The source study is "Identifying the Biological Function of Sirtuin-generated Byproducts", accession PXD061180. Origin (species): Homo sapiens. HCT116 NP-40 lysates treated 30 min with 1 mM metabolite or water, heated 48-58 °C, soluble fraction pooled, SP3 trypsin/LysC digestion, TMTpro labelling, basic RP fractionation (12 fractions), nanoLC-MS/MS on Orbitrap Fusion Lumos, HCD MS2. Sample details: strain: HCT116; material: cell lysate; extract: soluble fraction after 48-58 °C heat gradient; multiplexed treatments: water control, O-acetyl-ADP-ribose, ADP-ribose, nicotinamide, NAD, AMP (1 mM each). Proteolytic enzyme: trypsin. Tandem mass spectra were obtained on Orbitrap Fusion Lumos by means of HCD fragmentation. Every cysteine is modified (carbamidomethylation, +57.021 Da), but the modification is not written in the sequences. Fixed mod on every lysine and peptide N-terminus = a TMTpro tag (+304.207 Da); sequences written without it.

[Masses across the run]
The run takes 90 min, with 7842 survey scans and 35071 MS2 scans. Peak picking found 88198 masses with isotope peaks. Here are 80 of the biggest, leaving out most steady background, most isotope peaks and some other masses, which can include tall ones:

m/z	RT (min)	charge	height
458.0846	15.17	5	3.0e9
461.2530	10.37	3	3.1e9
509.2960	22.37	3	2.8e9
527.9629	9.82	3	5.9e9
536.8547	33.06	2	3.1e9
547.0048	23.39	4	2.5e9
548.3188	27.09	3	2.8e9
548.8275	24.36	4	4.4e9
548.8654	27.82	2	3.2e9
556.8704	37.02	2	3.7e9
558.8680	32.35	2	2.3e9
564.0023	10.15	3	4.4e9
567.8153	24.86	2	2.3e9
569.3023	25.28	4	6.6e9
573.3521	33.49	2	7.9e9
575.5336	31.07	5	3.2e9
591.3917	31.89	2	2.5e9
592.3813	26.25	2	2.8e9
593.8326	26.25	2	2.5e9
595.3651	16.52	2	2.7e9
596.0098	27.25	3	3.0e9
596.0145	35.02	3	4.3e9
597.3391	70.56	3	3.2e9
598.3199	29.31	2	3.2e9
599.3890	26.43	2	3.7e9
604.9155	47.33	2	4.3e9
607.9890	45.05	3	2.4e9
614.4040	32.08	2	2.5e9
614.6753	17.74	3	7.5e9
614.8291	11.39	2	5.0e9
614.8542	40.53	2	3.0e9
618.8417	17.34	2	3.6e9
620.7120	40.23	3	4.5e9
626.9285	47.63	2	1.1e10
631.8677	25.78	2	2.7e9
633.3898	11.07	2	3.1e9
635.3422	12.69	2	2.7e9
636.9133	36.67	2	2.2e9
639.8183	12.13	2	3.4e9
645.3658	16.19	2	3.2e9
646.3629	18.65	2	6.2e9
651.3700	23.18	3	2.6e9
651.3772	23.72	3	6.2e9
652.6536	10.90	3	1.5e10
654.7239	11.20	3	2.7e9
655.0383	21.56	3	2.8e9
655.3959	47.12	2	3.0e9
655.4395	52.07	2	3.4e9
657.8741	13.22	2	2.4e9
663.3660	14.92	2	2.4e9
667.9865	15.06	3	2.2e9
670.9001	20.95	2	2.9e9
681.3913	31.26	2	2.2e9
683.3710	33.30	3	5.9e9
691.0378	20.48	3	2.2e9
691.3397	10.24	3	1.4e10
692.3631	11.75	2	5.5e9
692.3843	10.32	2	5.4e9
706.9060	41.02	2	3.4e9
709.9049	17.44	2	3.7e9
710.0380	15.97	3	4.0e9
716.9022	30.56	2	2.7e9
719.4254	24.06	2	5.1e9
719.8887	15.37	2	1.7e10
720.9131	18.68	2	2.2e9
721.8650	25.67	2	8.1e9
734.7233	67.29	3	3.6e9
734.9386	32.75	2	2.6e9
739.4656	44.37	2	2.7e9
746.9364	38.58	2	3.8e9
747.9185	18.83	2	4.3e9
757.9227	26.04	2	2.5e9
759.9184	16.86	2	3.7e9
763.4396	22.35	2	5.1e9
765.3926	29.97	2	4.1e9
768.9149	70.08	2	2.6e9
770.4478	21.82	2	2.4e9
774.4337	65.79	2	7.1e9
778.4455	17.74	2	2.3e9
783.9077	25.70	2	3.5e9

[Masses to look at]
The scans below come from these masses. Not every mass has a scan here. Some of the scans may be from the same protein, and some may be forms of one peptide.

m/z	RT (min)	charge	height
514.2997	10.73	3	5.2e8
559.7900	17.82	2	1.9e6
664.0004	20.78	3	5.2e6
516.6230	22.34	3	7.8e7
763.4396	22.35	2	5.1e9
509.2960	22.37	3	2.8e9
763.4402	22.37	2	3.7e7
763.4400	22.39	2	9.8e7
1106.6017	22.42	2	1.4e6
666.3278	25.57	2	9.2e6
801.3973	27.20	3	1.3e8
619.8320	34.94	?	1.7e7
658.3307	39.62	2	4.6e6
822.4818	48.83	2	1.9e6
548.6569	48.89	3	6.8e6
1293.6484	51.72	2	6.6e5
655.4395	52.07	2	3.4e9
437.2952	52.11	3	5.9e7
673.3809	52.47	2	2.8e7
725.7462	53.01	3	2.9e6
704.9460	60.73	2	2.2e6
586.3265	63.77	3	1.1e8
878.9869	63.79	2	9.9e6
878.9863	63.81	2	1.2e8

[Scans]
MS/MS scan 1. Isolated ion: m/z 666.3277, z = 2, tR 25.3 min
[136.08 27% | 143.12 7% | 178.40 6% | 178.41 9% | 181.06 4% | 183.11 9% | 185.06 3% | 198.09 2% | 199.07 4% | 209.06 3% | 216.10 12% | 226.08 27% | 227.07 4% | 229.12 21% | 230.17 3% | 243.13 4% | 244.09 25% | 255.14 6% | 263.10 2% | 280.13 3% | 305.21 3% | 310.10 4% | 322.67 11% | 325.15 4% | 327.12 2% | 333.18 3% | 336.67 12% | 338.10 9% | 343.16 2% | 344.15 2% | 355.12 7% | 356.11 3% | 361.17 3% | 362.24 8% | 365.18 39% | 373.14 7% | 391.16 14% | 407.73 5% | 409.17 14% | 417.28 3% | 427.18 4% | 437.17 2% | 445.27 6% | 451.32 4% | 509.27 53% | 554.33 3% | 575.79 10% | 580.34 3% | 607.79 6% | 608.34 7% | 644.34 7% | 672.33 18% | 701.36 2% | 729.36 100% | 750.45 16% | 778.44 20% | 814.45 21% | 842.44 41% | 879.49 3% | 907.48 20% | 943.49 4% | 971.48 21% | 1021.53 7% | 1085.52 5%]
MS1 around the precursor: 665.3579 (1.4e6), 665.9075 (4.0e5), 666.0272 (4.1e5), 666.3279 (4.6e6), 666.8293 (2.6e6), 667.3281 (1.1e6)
Matches:
1) GM(+15.99)YGIENEV, probability 0.99
Annotated peaks:
* 729.36 = b4
* 509.27 = b2
* 842.44 = b5
* 136.08 = immonium Y
* 226.08 = internal EN-H2O
* 244.09 = internal EN
* 229.12 = y2-H2O
* 814.45 = a5
* 971.48 = b6
* 907.48 = b6-CH4SO
* 778.44 = b5-CH4SO
* 672.33 = b3
* 216.10 = internal EN-CO
* 362.24 = b1
* 608.34 = b3-CH4SO
* 644.34 = a3
* 1021.53 = b7-CH4SO
* 373.14 = internal ENE
* 355.12 = internal ENE-H2O
* 445.27 = b2-CH4SO
* 1085.52 = b7
* 943.49 = a6
* 243.13 = internal IE
* 305.21 = whole tag
* 361.17 = y3
* 344.15 = y3-NH3
* 701.36 = a4
* 343.16 = y3-H2O

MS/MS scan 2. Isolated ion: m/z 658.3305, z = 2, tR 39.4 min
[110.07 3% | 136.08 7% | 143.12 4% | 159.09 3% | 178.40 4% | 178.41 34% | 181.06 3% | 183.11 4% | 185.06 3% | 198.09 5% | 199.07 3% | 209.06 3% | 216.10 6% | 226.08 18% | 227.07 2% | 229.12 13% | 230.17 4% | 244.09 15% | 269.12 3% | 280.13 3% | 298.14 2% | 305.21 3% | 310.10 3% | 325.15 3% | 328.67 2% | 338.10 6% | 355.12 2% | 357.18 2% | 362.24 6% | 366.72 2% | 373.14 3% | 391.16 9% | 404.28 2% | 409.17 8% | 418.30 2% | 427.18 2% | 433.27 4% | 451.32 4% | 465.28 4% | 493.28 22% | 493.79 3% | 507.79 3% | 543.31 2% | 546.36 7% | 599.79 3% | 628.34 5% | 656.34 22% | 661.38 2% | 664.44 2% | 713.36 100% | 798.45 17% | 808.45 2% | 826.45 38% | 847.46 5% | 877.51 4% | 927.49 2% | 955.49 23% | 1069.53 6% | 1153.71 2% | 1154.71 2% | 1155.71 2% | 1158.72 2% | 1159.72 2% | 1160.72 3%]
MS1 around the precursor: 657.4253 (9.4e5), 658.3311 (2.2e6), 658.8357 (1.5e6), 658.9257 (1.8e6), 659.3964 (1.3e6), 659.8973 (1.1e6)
Compared with scan 1, this peptide measures about 15.99 Da lighter. Recurring here: that scan's b1. Moved by the same mass: that scan's b2 to 493.28, b3 to 656.34, b4 to 713.36, b5 to 826.45, b6 to 955.49.
Matches:
1) GMYGIENEV, probability 0.99
Annotated peaks:
* 713.36 = b4
* 826.45 = b5
* 955.49 = b6
* 493.28 = b2
* 656.34 = b3
* 226.08 = internal EN-H2O
* 798.45 = a5
* 244.09 = internal EN
* 229.12 = y2-H2O
* 136.08 = immonium Y
* 1069.53 = b7
* 216.10 = internal EN-CO
* 362.24 = b1
* 628.34 = a3
* 465.28 = a2
* 305.21 = whole tag
* 373.14 = internal ENE
* 927.49 = a6
* 355.12 = internal ENE-H2O

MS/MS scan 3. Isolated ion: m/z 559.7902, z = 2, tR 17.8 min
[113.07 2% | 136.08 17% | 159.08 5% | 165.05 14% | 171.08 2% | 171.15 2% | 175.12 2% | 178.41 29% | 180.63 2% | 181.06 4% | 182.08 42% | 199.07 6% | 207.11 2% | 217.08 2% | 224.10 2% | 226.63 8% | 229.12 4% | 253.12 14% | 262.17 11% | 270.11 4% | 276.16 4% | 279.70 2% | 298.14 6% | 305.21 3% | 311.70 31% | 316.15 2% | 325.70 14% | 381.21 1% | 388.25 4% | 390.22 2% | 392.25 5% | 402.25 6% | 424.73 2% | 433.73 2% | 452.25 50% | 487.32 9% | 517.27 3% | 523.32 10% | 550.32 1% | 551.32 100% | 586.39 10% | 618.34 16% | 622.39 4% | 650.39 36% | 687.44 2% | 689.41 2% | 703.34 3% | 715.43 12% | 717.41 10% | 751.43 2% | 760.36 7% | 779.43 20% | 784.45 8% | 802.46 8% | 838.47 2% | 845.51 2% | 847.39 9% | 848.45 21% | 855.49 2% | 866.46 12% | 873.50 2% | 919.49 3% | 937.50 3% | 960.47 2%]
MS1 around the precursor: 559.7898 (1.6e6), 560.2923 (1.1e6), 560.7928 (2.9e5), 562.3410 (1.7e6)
Matches:
1) M(+15.99)VVESAY, probability 0.99
Annotated peaks:
* 551.32 = b2
* 452.25 = b1
* 182.08 = y1
* 650.39 = b3
* 848.45 = b5-H2O
* 779.43 = b4
* 136.08 = immonium Y
* 253.12 = y2
* 715.43 = b4-CH4SO
* 866.46 = b5
* 586.39 = b3-CH4SO
* 523.32 = a2
* 487.32 = b2-CH4SO
* 802.46 = b5-CH4SO
* 298.14 = internal VES-H2O
* 199.07 = internal ES-H2O
* 159.08 = internal SA
* 622.39 = a3
* 229.12 = internal VE
* 937.50 = b6
* 919.49 = b6-H2O
* 305.21 = whole tag
* 873.50 = b6-CH4SO
* 751.43 = a4
* 838.47 = a5
* 316.15 = internal VES
* 217.08 = internal ES

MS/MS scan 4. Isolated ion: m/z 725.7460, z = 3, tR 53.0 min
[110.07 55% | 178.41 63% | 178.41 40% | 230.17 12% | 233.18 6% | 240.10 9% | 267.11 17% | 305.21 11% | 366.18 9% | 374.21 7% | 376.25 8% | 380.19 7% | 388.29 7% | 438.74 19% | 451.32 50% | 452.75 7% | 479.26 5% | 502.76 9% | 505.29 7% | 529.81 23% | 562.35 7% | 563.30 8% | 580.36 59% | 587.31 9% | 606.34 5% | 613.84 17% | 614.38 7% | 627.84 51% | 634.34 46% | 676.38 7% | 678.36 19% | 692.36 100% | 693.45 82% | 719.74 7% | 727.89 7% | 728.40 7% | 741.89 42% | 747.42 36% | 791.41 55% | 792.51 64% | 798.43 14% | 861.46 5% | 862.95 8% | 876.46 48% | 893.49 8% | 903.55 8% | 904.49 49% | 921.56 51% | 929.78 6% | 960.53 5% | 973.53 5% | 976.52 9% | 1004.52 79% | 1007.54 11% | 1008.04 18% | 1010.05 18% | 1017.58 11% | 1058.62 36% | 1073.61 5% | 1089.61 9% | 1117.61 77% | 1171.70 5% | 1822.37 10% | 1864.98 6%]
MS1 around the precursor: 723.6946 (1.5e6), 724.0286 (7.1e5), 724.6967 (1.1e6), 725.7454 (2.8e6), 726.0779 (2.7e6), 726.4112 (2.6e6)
Matches:
1) AEEIEQLHEVIEK, probability 0.99
Annotated peaks:
* 692.36 = b9++
* 693.45 = y3
* 1004.52 = b6
* 1117.61 = b7
* 792.51 = y4
* 580.36 = y2
* 110.07 = immonium H
* 921.56 = y5
* 627.84 = b8++
* 451.32 = y1
* 876.46 = b5
* 634.34 = b3
* 741.89 = b10++
* 1058.62 = y6
* 747.42 = b4
* 529.81 = y6++
* 267.11 = internal HE
* 798.43 = b11++
* 305.21 = whole tag
* 366.18 = internal HEV
* 976.52 = a6
* 1089.61 = a7
* 376.25 = b1
* 862.95 = b12++
* 903.55 = y5-H2O
* 719.74 = prec-H2O+++
* 505.29 = b2
* 562.35 = y2-H2O
* 380.19 = internal LHE
* 479.26 = internal LHEV
* 1171.70 = y7
* 606.34 = a3

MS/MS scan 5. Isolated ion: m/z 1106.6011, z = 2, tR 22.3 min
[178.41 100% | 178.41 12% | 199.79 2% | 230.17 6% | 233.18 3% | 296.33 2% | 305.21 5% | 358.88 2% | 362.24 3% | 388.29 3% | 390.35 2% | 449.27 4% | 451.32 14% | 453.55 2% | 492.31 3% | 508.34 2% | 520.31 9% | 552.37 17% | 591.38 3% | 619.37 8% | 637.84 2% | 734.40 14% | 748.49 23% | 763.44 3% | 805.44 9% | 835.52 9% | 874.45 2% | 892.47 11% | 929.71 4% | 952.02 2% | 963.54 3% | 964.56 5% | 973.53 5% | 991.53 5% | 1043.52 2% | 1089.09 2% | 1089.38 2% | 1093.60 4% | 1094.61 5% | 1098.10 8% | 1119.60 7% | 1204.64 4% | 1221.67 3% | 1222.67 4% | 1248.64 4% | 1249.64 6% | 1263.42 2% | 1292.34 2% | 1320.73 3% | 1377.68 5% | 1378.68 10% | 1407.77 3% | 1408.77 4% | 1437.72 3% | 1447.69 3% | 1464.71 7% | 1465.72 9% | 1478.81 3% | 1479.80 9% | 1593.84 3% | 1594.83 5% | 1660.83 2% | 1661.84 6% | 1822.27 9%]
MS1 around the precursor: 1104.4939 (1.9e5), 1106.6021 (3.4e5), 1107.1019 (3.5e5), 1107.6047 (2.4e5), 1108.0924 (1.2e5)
Matches:
1) GSAVDASVQEESPVTK, probability 0.99
Annotated peaks:
* 748.49 = y4
* 552.37 = y2
* 451.32 = y1
* 734.40 = b5
* 892.47 = b7
* 835.52 = y5
* 520.31 = b3
* 1465.72 = b12 M+1
* 805.44 = b6
* 619.37 = b4
* 1119.60 = b9
* 1464.71 = b12
* 991.53 = b8
* 973.53 = b8-H2O
* 1594.83 = y12 M+1
* 964.56 = y6
* 1377.68 = b11
* 305.21 = whole tag
* 1204.64 = y8-NH3
* 449.27 = b2
* 1248.64 = b10
* 1408.77 = y10 M+1
* 1093.60 = y7
* 1222.67 = y8 M+1
* 1221.67 = y8
* 1320.73 = y9
* 362.24 = b1
* 1478.81 = y11
* 1593.84 = y12
* 963.54 = a8
* 492.31 = a3
* 1447.69 = b12-NH3
* 1407.77 = y10
* 591.38 = a4
* 1660.83 = b14
* 874.45 = b7-H2O

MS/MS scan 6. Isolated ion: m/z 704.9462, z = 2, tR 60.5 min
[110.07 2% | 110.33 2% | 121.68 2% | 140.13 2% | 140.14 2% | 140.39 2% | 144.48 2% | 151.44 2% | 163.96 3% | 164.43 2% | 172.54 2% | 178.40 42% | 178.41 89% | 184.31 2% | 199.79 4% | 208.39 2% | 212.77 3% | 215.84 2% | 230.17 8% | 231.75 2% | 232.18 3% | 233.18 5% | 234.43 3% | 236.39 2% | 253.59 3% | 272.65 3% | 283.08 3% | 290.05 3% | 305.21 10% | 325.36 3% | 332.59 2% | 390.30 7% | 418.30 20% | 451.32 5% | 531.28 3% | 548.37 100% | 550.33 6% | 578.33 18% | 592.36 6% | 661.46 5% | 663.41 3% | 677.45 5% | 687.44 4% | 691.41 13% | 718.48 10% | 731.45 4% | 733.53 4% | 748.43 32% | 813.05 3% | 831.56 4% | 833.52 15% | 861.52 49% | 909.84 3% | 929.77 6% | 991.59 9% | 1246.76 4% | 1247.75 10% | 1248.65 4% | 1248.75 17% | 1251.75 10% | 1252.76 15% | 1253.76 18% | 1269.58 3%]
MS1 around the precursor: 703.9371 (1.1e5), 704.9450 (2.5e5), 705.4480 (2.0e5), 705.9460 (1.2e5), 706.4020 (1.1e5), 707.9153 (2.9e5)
Matches:
1) LCIGIPK, probability 0.99
Annotated peaks:
* 548.37 = y2
* 861.52 = b5
* 748.43 = b4
* 418.30 = b1
* 578.33 = b2
* 833.52 = a5
* 691.41 = b3
* 305.21 = whole tag
* 718.48 = y4
* 991.59 = y6
* 390.30 = a1
* 550.33 = a2
* 451.32 = y1
* 661.46 = y3
* 831.56 = y5
* 663.41 = a3

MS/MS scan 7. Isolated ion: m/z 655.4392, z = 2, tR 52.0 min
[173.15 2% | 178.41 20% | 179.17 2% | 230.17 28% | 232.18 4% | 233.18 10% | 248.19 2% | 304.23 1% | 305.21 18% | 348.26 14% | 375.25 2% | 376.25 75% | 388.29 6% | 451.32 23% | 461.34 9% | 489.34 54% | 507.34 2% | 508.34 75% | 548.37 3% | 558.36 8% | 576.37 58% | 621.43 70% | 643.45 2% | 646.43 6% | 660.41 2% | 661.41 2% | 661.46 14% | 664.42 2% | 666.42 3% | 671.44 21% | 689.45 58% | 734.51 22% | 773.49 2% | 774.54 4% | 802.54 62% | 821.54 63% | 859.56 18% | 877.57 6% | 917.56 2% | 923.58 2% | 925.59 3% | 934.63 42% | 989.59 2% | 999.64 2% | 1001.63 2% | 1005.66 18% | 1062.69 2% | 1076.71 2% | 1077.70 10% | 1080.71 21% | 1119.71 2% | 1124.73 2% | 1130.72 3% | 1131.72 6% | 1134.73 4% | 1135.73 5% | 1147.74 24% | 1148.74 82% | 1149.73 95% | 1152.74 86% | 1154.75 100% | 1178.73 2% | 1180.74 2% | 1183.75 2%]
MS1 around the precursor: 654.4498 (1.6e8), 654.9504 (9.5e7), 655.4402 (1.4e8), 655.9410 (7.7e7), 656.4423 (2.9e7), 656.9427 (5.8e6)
Matches:
1) AISILGK, probability 0.99
Annotated peaks:
* 508.34 = y2
* 376.25 = b1
* 621.43 = y3
* 821.54 = y5
* 802.54 = b5
* 689.45 = b4
* 576.37 = b3
* 489.34 = b2
* 934.63 = y6
* 451.32 = y1
* 734.51 = y4
* 671.44 = b4-H2O
* 305.21 = whole tag
* 859.56 = b6
* 661.46 = a4
* 348.26 = a1
* 461.34 = a2
* 558.36 = b3-H2O
* 646.43 = prec-H2O++
* 774.54 = a5
* 548.37 = a3

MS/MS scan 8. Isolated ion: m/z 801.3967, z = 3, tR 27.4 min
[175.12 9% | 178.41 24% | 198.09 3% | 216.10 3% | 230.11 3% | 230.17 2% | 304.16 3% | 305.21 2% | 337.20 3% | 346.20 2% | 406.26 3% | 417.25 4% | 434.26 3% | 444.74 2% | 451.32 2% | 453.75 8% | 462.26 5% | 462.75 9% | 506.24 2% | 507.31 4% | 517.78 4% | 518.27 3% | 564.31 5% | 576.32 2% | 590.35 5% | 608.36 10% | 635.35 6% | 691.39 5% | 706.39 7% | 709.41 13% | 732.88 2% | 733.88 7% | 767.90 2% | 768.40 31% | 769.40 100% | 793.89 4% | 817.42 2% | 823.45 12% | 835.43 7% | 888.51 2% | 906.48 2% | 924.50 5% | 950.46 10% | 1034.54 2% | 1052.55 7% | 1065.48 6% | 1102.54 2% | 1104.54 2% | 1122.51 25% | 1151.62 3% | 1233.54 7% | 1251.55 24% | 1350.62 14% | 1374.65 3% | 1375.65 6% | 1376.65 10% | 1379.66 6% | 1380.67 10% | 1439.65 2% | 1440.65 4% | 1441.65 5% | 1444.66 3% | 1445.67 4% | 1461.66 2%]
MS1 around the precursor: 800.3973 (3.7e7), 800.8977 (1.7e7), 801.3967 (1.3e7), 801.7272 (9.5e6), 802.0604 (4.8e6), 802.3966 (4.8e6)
Matches:
1) TTTTNTQVEGDDEAAFLER, probability 0.99
Annotated peaks:
* 1122.51 = y10
* 1251.55 = y11
* 1350.62 = y12
* 709.41 = b4
* 823.45 = b5
* 608.36 = b3
* 950.46 = y8
* 175.12 = y1
* 835.43 = y7
* 1233.54 = y11-H2O
* 1052.55 = b7
* 706.39 = y6
* 635.35 = y5
* 1065.48 = y9
* 564.31 = y4
* 924.50 = b6
* 590.35 = b3-H2O
* 691.39 = b4-H2O
* 417.25 = y3
* 507.31 = b2
* 406.26 = b1
* 230.11 = internal TQ
* 198.09 = internal TN-H2O
* 304.16 = y2
* 216.10 = internal TN
* 1151.62 = b8
* 906.48 = b6-H2O
* 305.21 = whole tag
* 1461.66 = y13-NH3
* 817.42 = y7-H2O
* 1034.54 = b7-H2O

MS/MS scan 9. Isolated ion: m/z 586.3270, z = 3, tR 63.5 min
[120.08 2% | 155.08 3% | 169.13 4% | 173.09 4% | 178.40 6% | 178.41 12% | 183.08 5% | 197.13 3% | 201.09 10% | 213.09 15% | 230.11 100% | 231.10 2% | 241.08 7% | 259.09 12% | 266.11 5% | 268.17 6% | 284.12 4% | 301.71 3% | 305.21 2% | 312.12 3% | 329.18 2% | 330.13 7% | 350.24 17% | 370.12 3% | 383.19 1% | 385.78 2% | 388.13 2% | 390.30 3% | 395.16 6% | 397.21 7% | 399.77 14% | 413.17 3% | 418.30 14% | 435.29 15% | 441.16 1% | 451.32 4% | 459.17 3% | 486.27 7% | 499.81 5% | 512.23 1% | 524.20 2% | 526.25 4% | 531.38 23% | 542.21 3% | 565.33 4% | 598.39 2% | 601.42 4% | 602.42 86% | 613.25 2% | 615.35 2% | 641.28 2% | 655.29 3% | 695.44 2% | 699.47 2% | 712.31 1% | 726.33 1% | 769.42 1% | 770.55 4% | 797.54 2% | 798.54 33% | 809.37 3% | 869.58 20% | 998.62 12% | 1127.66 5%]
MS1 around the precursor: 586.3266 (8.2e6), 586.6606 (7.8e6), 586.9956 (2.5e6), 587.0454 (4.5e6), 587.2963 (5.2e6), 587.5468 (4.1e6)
Matches:
1) LIAPVAEEEATVPN, probability 0.99
Annotated peaks:
* 230.11 = y2
* 602.42 = b3
* 798.54 = b5
* 531.38 = b2
* 869.58 = b6
* 213.09 = y2-NH3
* 418.30 = b1
* 998.62 = b7
* 259.09 = internal EE
* 201.09 = internal AE
* 241.08 = internal EE-H2O
* 397.21 = internal PVAE
* 330.13 = internal AEE
* 268.17 = internal APV
* 1127.66 = b8
* 183.08 = internal AE-H2O
* 169.13 = internal PV-CO
* 526.25 = internal PVAEE
* 770.55 = a5
* 173.09 = internal AT
* 197.13 = internal PV
* 655.29 = internal PVAEEE
* 370.12 = internal EEE-H2O
* 459.17 = internal AEEE
* 155.08 = internal AT-H2O
* 390.30 = a1
* 312.12 = internal AEE-H2O
* 699.47 = b4
* 388.13 = internal EEE
* 329.18 = y3
* 305.21 = whole tag
* 231.10 = internal EE-CO

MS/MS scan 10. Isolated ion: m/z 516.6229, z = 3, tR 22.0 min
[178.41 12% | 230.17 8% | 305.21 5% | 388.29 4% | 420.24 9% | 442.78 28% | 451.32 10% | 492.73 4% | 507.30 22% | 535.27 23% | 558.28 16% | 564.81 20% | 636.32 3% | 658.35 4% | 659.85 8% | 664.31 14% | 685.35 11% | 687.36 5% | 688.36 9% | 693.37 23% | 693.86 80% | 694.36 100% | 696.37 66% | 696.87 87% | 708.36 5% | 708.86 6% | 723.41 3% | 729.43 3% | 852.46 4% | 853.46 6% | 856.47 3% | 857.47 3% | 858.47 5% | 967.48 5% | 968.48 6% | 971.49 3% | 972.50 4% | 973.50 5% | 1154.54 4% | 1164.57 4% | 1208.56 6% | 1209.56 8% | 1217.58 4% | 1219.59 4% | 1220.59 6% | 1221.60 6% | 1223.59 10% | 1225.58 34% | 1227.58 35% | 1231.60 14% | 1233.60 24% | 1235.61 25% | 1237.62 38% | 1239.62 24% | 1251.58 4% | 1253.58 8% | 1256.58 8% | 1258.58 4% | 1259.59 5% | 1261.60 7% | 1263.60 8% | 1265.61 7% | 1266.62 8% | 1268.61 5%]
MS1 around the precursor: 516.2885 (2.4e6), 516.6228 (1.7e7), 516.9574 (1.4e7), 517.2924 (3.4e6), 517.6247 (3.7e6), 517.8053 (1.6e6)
Matches: unassigned

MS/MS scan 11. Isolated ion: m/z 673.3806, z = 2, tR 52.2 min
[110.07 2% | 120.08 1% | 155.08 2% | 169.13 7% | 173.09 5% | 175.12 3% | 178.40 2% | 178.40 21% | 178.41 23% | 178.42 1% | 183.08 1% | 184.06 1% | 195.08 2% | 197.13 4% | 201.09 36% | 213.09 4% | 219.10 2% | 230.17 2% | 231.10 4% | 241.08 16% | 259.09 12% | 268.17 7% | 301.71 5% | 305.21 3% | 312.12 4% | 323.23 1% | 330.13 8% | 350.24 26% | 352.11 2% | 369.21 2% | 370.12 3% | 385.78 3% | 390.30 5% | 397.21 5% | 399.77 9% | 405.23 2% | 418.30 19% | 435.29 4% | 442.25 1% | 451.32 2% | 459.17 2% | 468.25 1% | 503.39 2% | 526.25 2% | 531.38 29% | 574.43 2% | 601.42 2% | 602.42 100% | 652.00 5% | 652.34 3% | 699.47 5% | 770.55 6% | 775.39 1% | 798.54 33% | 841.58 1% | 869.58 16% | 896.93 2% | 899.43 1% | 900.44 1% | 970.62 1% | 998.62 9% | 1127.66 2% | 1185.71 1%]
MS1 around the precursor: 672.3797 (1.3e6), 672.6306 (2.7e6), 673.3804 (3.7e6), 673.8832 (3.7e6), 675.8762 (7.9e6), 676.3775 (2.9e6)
Against scan 9, the neutral mass is about 411.21 Da lighter. Recurring here: that scan's b1, b2, b3, b4, b5, b6, b7 and b8.
Matches:
1) LIAPVAEEEA, probability 0.99
Annotated peaks:
* 602.42 = b3
* 201.09 = y2-H2O
* 798.54 = b5
* 531.38 = b2
* 418.30 = b1
* 869.58 = b6
* 241.08 = internal EE-H2O
* 259.09 = internal EE
* 998.62 = b7
* 330.13 = y3-H2O
* 268.17 = internal APV
* 169.13 = internal PV-CO
* 770.55 = a5
* 397.21 = internal PVAE
* 390.30 = a1
* 699.47 = b4
* 197.13 = internal PV
* 231.10 = internal EE-CO
* 305.21 = whole tag
* 526.25 = internal PVAEE
* 1127.66 = b8
* 503.39 = a2
* 219.10 = y2
* 459.17 = y4-H2O
* 574.43 = a3
* 970.62 = a7
* 841.58 = a6

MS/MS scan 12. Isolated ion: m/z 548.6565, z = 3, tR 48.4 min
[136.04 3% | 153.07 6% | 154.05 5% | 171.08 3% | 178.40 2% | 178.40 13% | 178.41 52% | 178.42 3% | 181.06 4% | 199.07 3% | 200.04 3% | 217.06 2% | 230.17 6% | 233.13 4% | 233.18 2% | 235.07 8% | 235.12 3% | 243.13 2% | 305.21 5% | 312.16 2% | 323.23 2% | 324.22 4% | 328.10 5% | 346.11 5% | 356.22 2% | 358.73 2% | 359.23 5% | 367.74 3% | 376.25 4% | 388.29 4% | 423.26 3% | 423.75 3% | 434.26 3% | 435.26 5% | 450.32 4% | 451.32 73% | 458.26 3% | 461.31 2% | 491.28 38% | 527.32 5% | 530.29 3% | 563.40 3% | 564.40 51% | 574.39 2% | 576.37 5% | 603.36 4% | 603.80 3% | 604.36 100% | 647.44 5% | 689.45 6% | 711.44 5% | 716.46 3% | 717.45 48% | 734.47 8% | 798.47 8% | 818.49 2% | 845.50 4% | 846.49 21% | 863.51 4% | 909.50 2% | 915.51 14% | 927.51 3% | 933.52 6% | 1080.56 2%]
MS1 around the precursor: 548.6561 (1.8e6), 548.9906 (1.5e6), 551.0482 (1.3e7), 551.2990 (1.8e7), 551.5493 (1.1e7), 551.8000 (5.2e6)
Matches:
1) ADLIESM(+15.99)LK, probability 0.99
Annotated peaks:
* 604.36 = b3
* 451.32 = y1
* 564.40 = y2
* 717.45 = b4
* 491.28 = b2
* 846.49 = b5
* 915.51 = b6-H2O
* 235.07 = internal SM(+15.99)
* 798.47 = y4
* 734.47 = y4-CH4SO
* 933.52 = b6
* 689.45 = a4
* 647.44 = y3-CH4SO
* 305.21 = whole tag
* 711.44 = y3
* 576.37 = a3
* 527.32 = prec-CH4SO+++
* 324.22 = y3-CH4SO++
* 863.51 = y5-CH4SO
* 376.25 = b1
* 927.51 = y5
* 356.22 = y3++
* 909.50 = y5-H2O
* 243.13 = internal IE
* 1080.56 = b7
* 818.49 = a5
* 217.06 = internal SM(+15.99)-H2O

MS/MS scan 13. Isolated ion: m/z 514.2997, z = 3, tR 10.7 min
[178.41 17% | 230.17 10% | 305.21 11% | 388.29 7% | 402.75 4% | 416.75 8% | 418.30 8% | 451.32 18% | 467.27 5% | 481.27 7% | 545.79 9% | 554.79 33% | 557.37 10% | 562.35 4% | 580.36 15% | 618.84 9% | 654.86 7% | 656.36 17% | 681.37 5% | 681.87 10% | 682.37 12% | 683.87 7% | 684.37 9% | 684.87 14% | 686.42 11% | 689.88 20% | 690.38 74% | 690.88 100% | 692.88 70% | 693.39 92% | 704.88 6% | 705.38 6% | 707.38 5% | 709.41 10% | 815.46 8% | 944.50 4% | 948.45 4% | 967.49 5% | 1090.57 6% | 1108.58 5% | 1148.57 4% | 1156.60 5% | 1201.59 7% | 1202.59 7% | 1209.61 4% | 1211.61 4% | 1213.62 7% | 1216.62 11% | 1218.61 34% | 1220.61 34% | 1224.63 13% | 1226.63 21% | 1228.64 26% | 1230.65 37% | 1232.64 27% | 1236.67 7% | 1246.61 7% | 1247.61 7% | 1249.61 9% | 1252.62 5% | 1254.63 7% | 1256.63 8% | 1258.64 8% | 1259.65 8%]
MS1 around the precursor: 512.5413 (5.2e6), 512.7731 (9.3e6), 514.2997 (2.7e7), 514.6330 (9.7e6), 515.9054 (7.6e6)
Matches:
1) LREEEEK, probability 0.55
2) RLEEEEK, probability 0.30
More than one peptide fits the precursor and some of the fragments.
Annotated peaks (best match):
* 451.32 = y1
* 580.36 = y2
* 686.42 = b3-NH3
* 305.21 = whole tag
* 709.41 = y3
* 557.37 = b2-NH3
* 545.79 = b6++
* 815.46 = b4-NH3
* 418.30 = b1
* 416.75 = b4++
* 481.27 = b5++
* 1090.57 = b6
* 967.49 = y5
* 562.35 = y2-H2O
* 944.50 = b5-NH3

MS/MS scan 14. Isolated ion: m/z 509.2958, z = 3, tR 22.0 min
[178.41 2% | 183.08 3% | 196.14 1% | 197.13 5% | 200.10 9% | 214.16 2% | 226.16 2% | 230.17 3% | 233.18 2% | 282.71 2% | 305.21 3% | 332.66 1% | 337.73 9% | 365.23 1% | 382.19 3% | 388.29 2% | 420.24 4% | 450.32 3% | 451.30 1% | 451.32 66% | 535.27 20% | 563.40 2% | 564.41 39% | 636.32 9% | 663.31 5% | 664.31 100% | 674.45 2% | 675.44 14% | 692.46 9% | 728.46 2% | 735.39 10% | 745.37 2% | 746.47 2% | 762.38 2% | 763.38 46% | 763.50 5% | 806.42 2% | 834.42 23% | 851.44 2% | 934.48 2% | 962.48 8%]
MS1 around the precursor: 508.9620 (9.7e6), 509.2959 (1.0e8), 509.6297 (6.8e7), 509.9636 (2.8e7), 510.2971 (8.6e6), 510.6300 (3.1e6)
Matches:
1) DDEVAQLK, probability 0.99
Annotated peaks:
* 664.31 = b3
* 451.32 = y1
* 763.38 = b4
* 564.41 = y2
* 834.42 = b5
* 535.27 = b2
* 675.44 = y3-NH3
* 735.39 = a4
* 636.32 = a3
* 200.10 = internal AQ
* 692.46 = y3
* 962.48 = b6
* 763.50 = y4
* 420.24 = b1
* 305.21 = whole tag
* 746.47 = y4-NH3
* 806.42 = a5
* 745.37 = b4-H2O
* 934.48 = a6
* 282.71 = y2++
* 674.45 = y3-H2O
* 226.16 = y1++

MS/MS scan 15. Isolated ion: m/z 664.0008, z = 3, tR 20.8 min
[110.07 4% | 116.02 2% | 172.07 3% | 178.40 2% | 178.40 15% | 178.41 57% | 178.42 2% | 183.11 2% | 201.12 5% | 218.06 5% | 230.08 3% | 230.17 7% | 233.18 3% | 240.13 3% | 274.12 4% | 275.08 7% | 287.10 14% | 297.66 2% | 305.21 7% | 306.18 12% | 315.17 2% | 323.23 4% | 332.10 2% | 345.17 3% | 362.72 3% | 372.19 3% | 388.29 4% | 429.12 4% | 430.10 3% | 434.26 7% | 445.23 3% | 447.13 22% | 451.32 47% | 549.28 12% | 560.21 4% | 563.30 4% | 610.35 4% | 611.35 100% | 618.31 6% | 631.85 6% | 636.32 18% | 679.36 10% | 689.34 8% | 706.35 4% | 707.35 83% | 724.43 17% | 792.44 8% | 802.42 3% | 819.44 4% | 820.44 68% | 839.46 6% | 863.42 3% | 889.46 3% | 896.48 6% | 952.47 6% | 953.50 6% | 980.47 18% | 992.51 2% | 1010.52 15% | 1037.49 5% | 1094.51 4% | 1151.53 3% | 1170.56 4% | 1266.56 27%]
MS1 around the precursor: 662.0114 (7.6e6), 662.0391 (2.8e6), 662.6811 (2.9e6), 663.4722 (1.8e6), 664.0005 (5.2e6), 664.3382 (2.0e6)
Matches:
1) EDSALCGGGDICK, probability 0.99
Annotated peaks:
* 611.35 = y2
* 707.35 = b4
* 820.44 = b5
* 451.32 = y1
* 1266.56 = b10
* 636.32 = b3
* 980.47 = b6
* 724.43 = y3
* 1010.52 = y7
* 287.10 = internal GGGD
* 306.18 = y2++
* 549.28 = b2
* 679.36 = a4
* 792.44 = a5
* 689.34 = b4-H2O
* 434.26 = b1
* 305.21 = whole tag
* 275.08 = internal CGG
* 953.50 = y6
* 896.48 = y5
* 952.47 = a6
* 839.46 = y4
* 618.31 = b3-H2O
* 218.06 = internal CG
* 1037.49 = b7
* 1170.56 = y8
* 274.12 = internal LC
* 1094.51 = b8
* 230.08 = internal GGD
* 362.72 = y3++
* 802.42 = b5-H2O
* 172.07 = internal GGG
* 1151.53 = b9
* 297.66 = y2-NH3++
* 332.10 = internal CGGG
* 992.51 = y7-H2O

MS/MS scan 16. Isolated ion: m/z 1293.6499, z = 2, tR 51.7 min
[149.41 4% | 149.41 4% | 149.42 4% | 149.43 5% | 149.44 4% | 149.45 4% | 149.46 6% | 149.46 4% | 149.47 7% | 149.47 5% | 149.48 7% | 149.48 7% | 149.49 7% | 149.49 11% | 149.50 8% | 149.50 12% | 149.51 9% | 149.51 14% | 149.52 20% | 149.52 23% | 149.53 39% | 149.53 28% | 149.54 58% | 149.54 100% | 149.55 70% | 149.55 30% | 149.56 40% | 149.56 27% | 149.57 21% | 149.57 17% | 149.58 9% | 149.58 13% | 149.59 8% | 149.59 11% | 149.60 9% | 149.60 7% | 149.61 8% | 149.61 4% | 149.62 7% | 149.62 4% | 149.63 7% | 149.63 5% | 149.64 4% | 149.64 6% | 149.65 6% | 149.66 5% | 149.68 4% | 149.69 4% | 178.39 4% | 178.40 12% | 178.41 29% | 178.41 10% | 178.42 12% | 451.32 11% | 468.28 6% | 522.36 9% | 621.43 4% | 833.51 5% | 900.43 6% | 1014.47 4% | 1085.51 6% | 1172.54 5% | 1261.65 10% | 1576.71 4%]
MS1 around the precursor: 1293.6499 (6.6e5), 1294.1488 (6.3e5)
Matches:
1) YTSEDNASFQEIM(+15.99)EVAK, probability 0.90
Annotated peaks:
* 451.32 = y1
* 1261.65 = prec-CH4SO++
* 522.36 = y2
* 900.43 = b5
* 1085.51 = b7
* 468.28 = b1
* 1172.54 = b8
* 833.51 = y5-CH4SO
* 621.43 = y3
* 1576.71 = b11
* 1014.47 = b6

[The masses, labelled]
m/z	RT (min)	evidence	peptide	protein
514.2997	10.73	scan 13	LREEEEK (uncertain)	CALD1 (or a close relative), if the peptide is right
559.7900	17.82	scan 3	M(+15.99)VVESAY	LDHB
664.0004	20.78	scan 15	EDSALCGGGDICK	PCNT
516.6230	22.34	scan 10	unknown	-
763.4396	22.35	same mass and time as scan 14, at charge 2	DDEVAQLK	LDHB
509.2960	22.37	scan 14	DDEVAQLK	LDHB
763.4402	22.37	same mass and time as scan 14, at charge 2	DDEVAQLK	LDHB
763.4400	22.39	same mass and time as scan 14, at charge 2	DDEVAQLK	LDHB
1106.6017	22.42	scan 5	GSAVDASVQEESPVTK	PCNT
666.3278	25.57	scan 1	GM(+15.99)YGIENEV	LDHB
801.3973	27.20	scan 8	TTTTNTQVEGDDEAAFLER	CALD1
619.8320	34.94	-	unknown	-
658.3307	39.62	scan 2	GMYGIENEV	LDHB
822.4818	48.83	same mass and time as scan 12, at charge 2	ADLIESM(+15.99)LK	LDHB
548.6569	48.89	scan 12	ADLIESM(+15.99)LK	LDHB
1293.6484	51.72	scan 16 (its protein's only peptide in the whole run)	YTSEDNASFQEIM(+15.99)EVAK	ESS2 (rests on one peptide)
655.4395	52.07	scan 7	AISILGK	LDHB (or a close relative)
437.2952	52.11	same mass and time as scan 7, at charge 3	AISILGK	LDHB (or a close relative)
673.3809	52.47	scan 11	LIAPVAEEEA	LDHB
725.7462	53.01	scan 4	AEEIEQLHEVIEK	PCNT
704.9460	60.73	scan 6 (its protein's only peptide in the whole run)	LCIGIPK	QRSL1 (rests on one peptide)
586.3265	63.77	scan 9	LIAPVAEEEATVPN	LDHB
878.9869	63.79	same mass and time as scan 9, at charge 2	LIAPVAEEEATVPN	LDHB
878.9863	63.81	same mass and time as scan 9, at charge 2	LIAPVAEEEATVPN	LDHB

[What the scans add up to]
- Scans 1, 2, 3, 7, 9, 11, 12 and 14: 7 peptides of L-lactate dehydrogenase B chain (LDHB, P07195). These scans cover residues 8-21, 37-43, 234-240, 258-266, 280-288 and 311-318 of its 334 residues. 1 of the peptides could also come from a close relative.
- Scans 4, 5 and 15: 3 peptides of Pericentrin (PCNT, O95613). These scans cover residues 43-71 and 1736-1748 of its 3336 residues.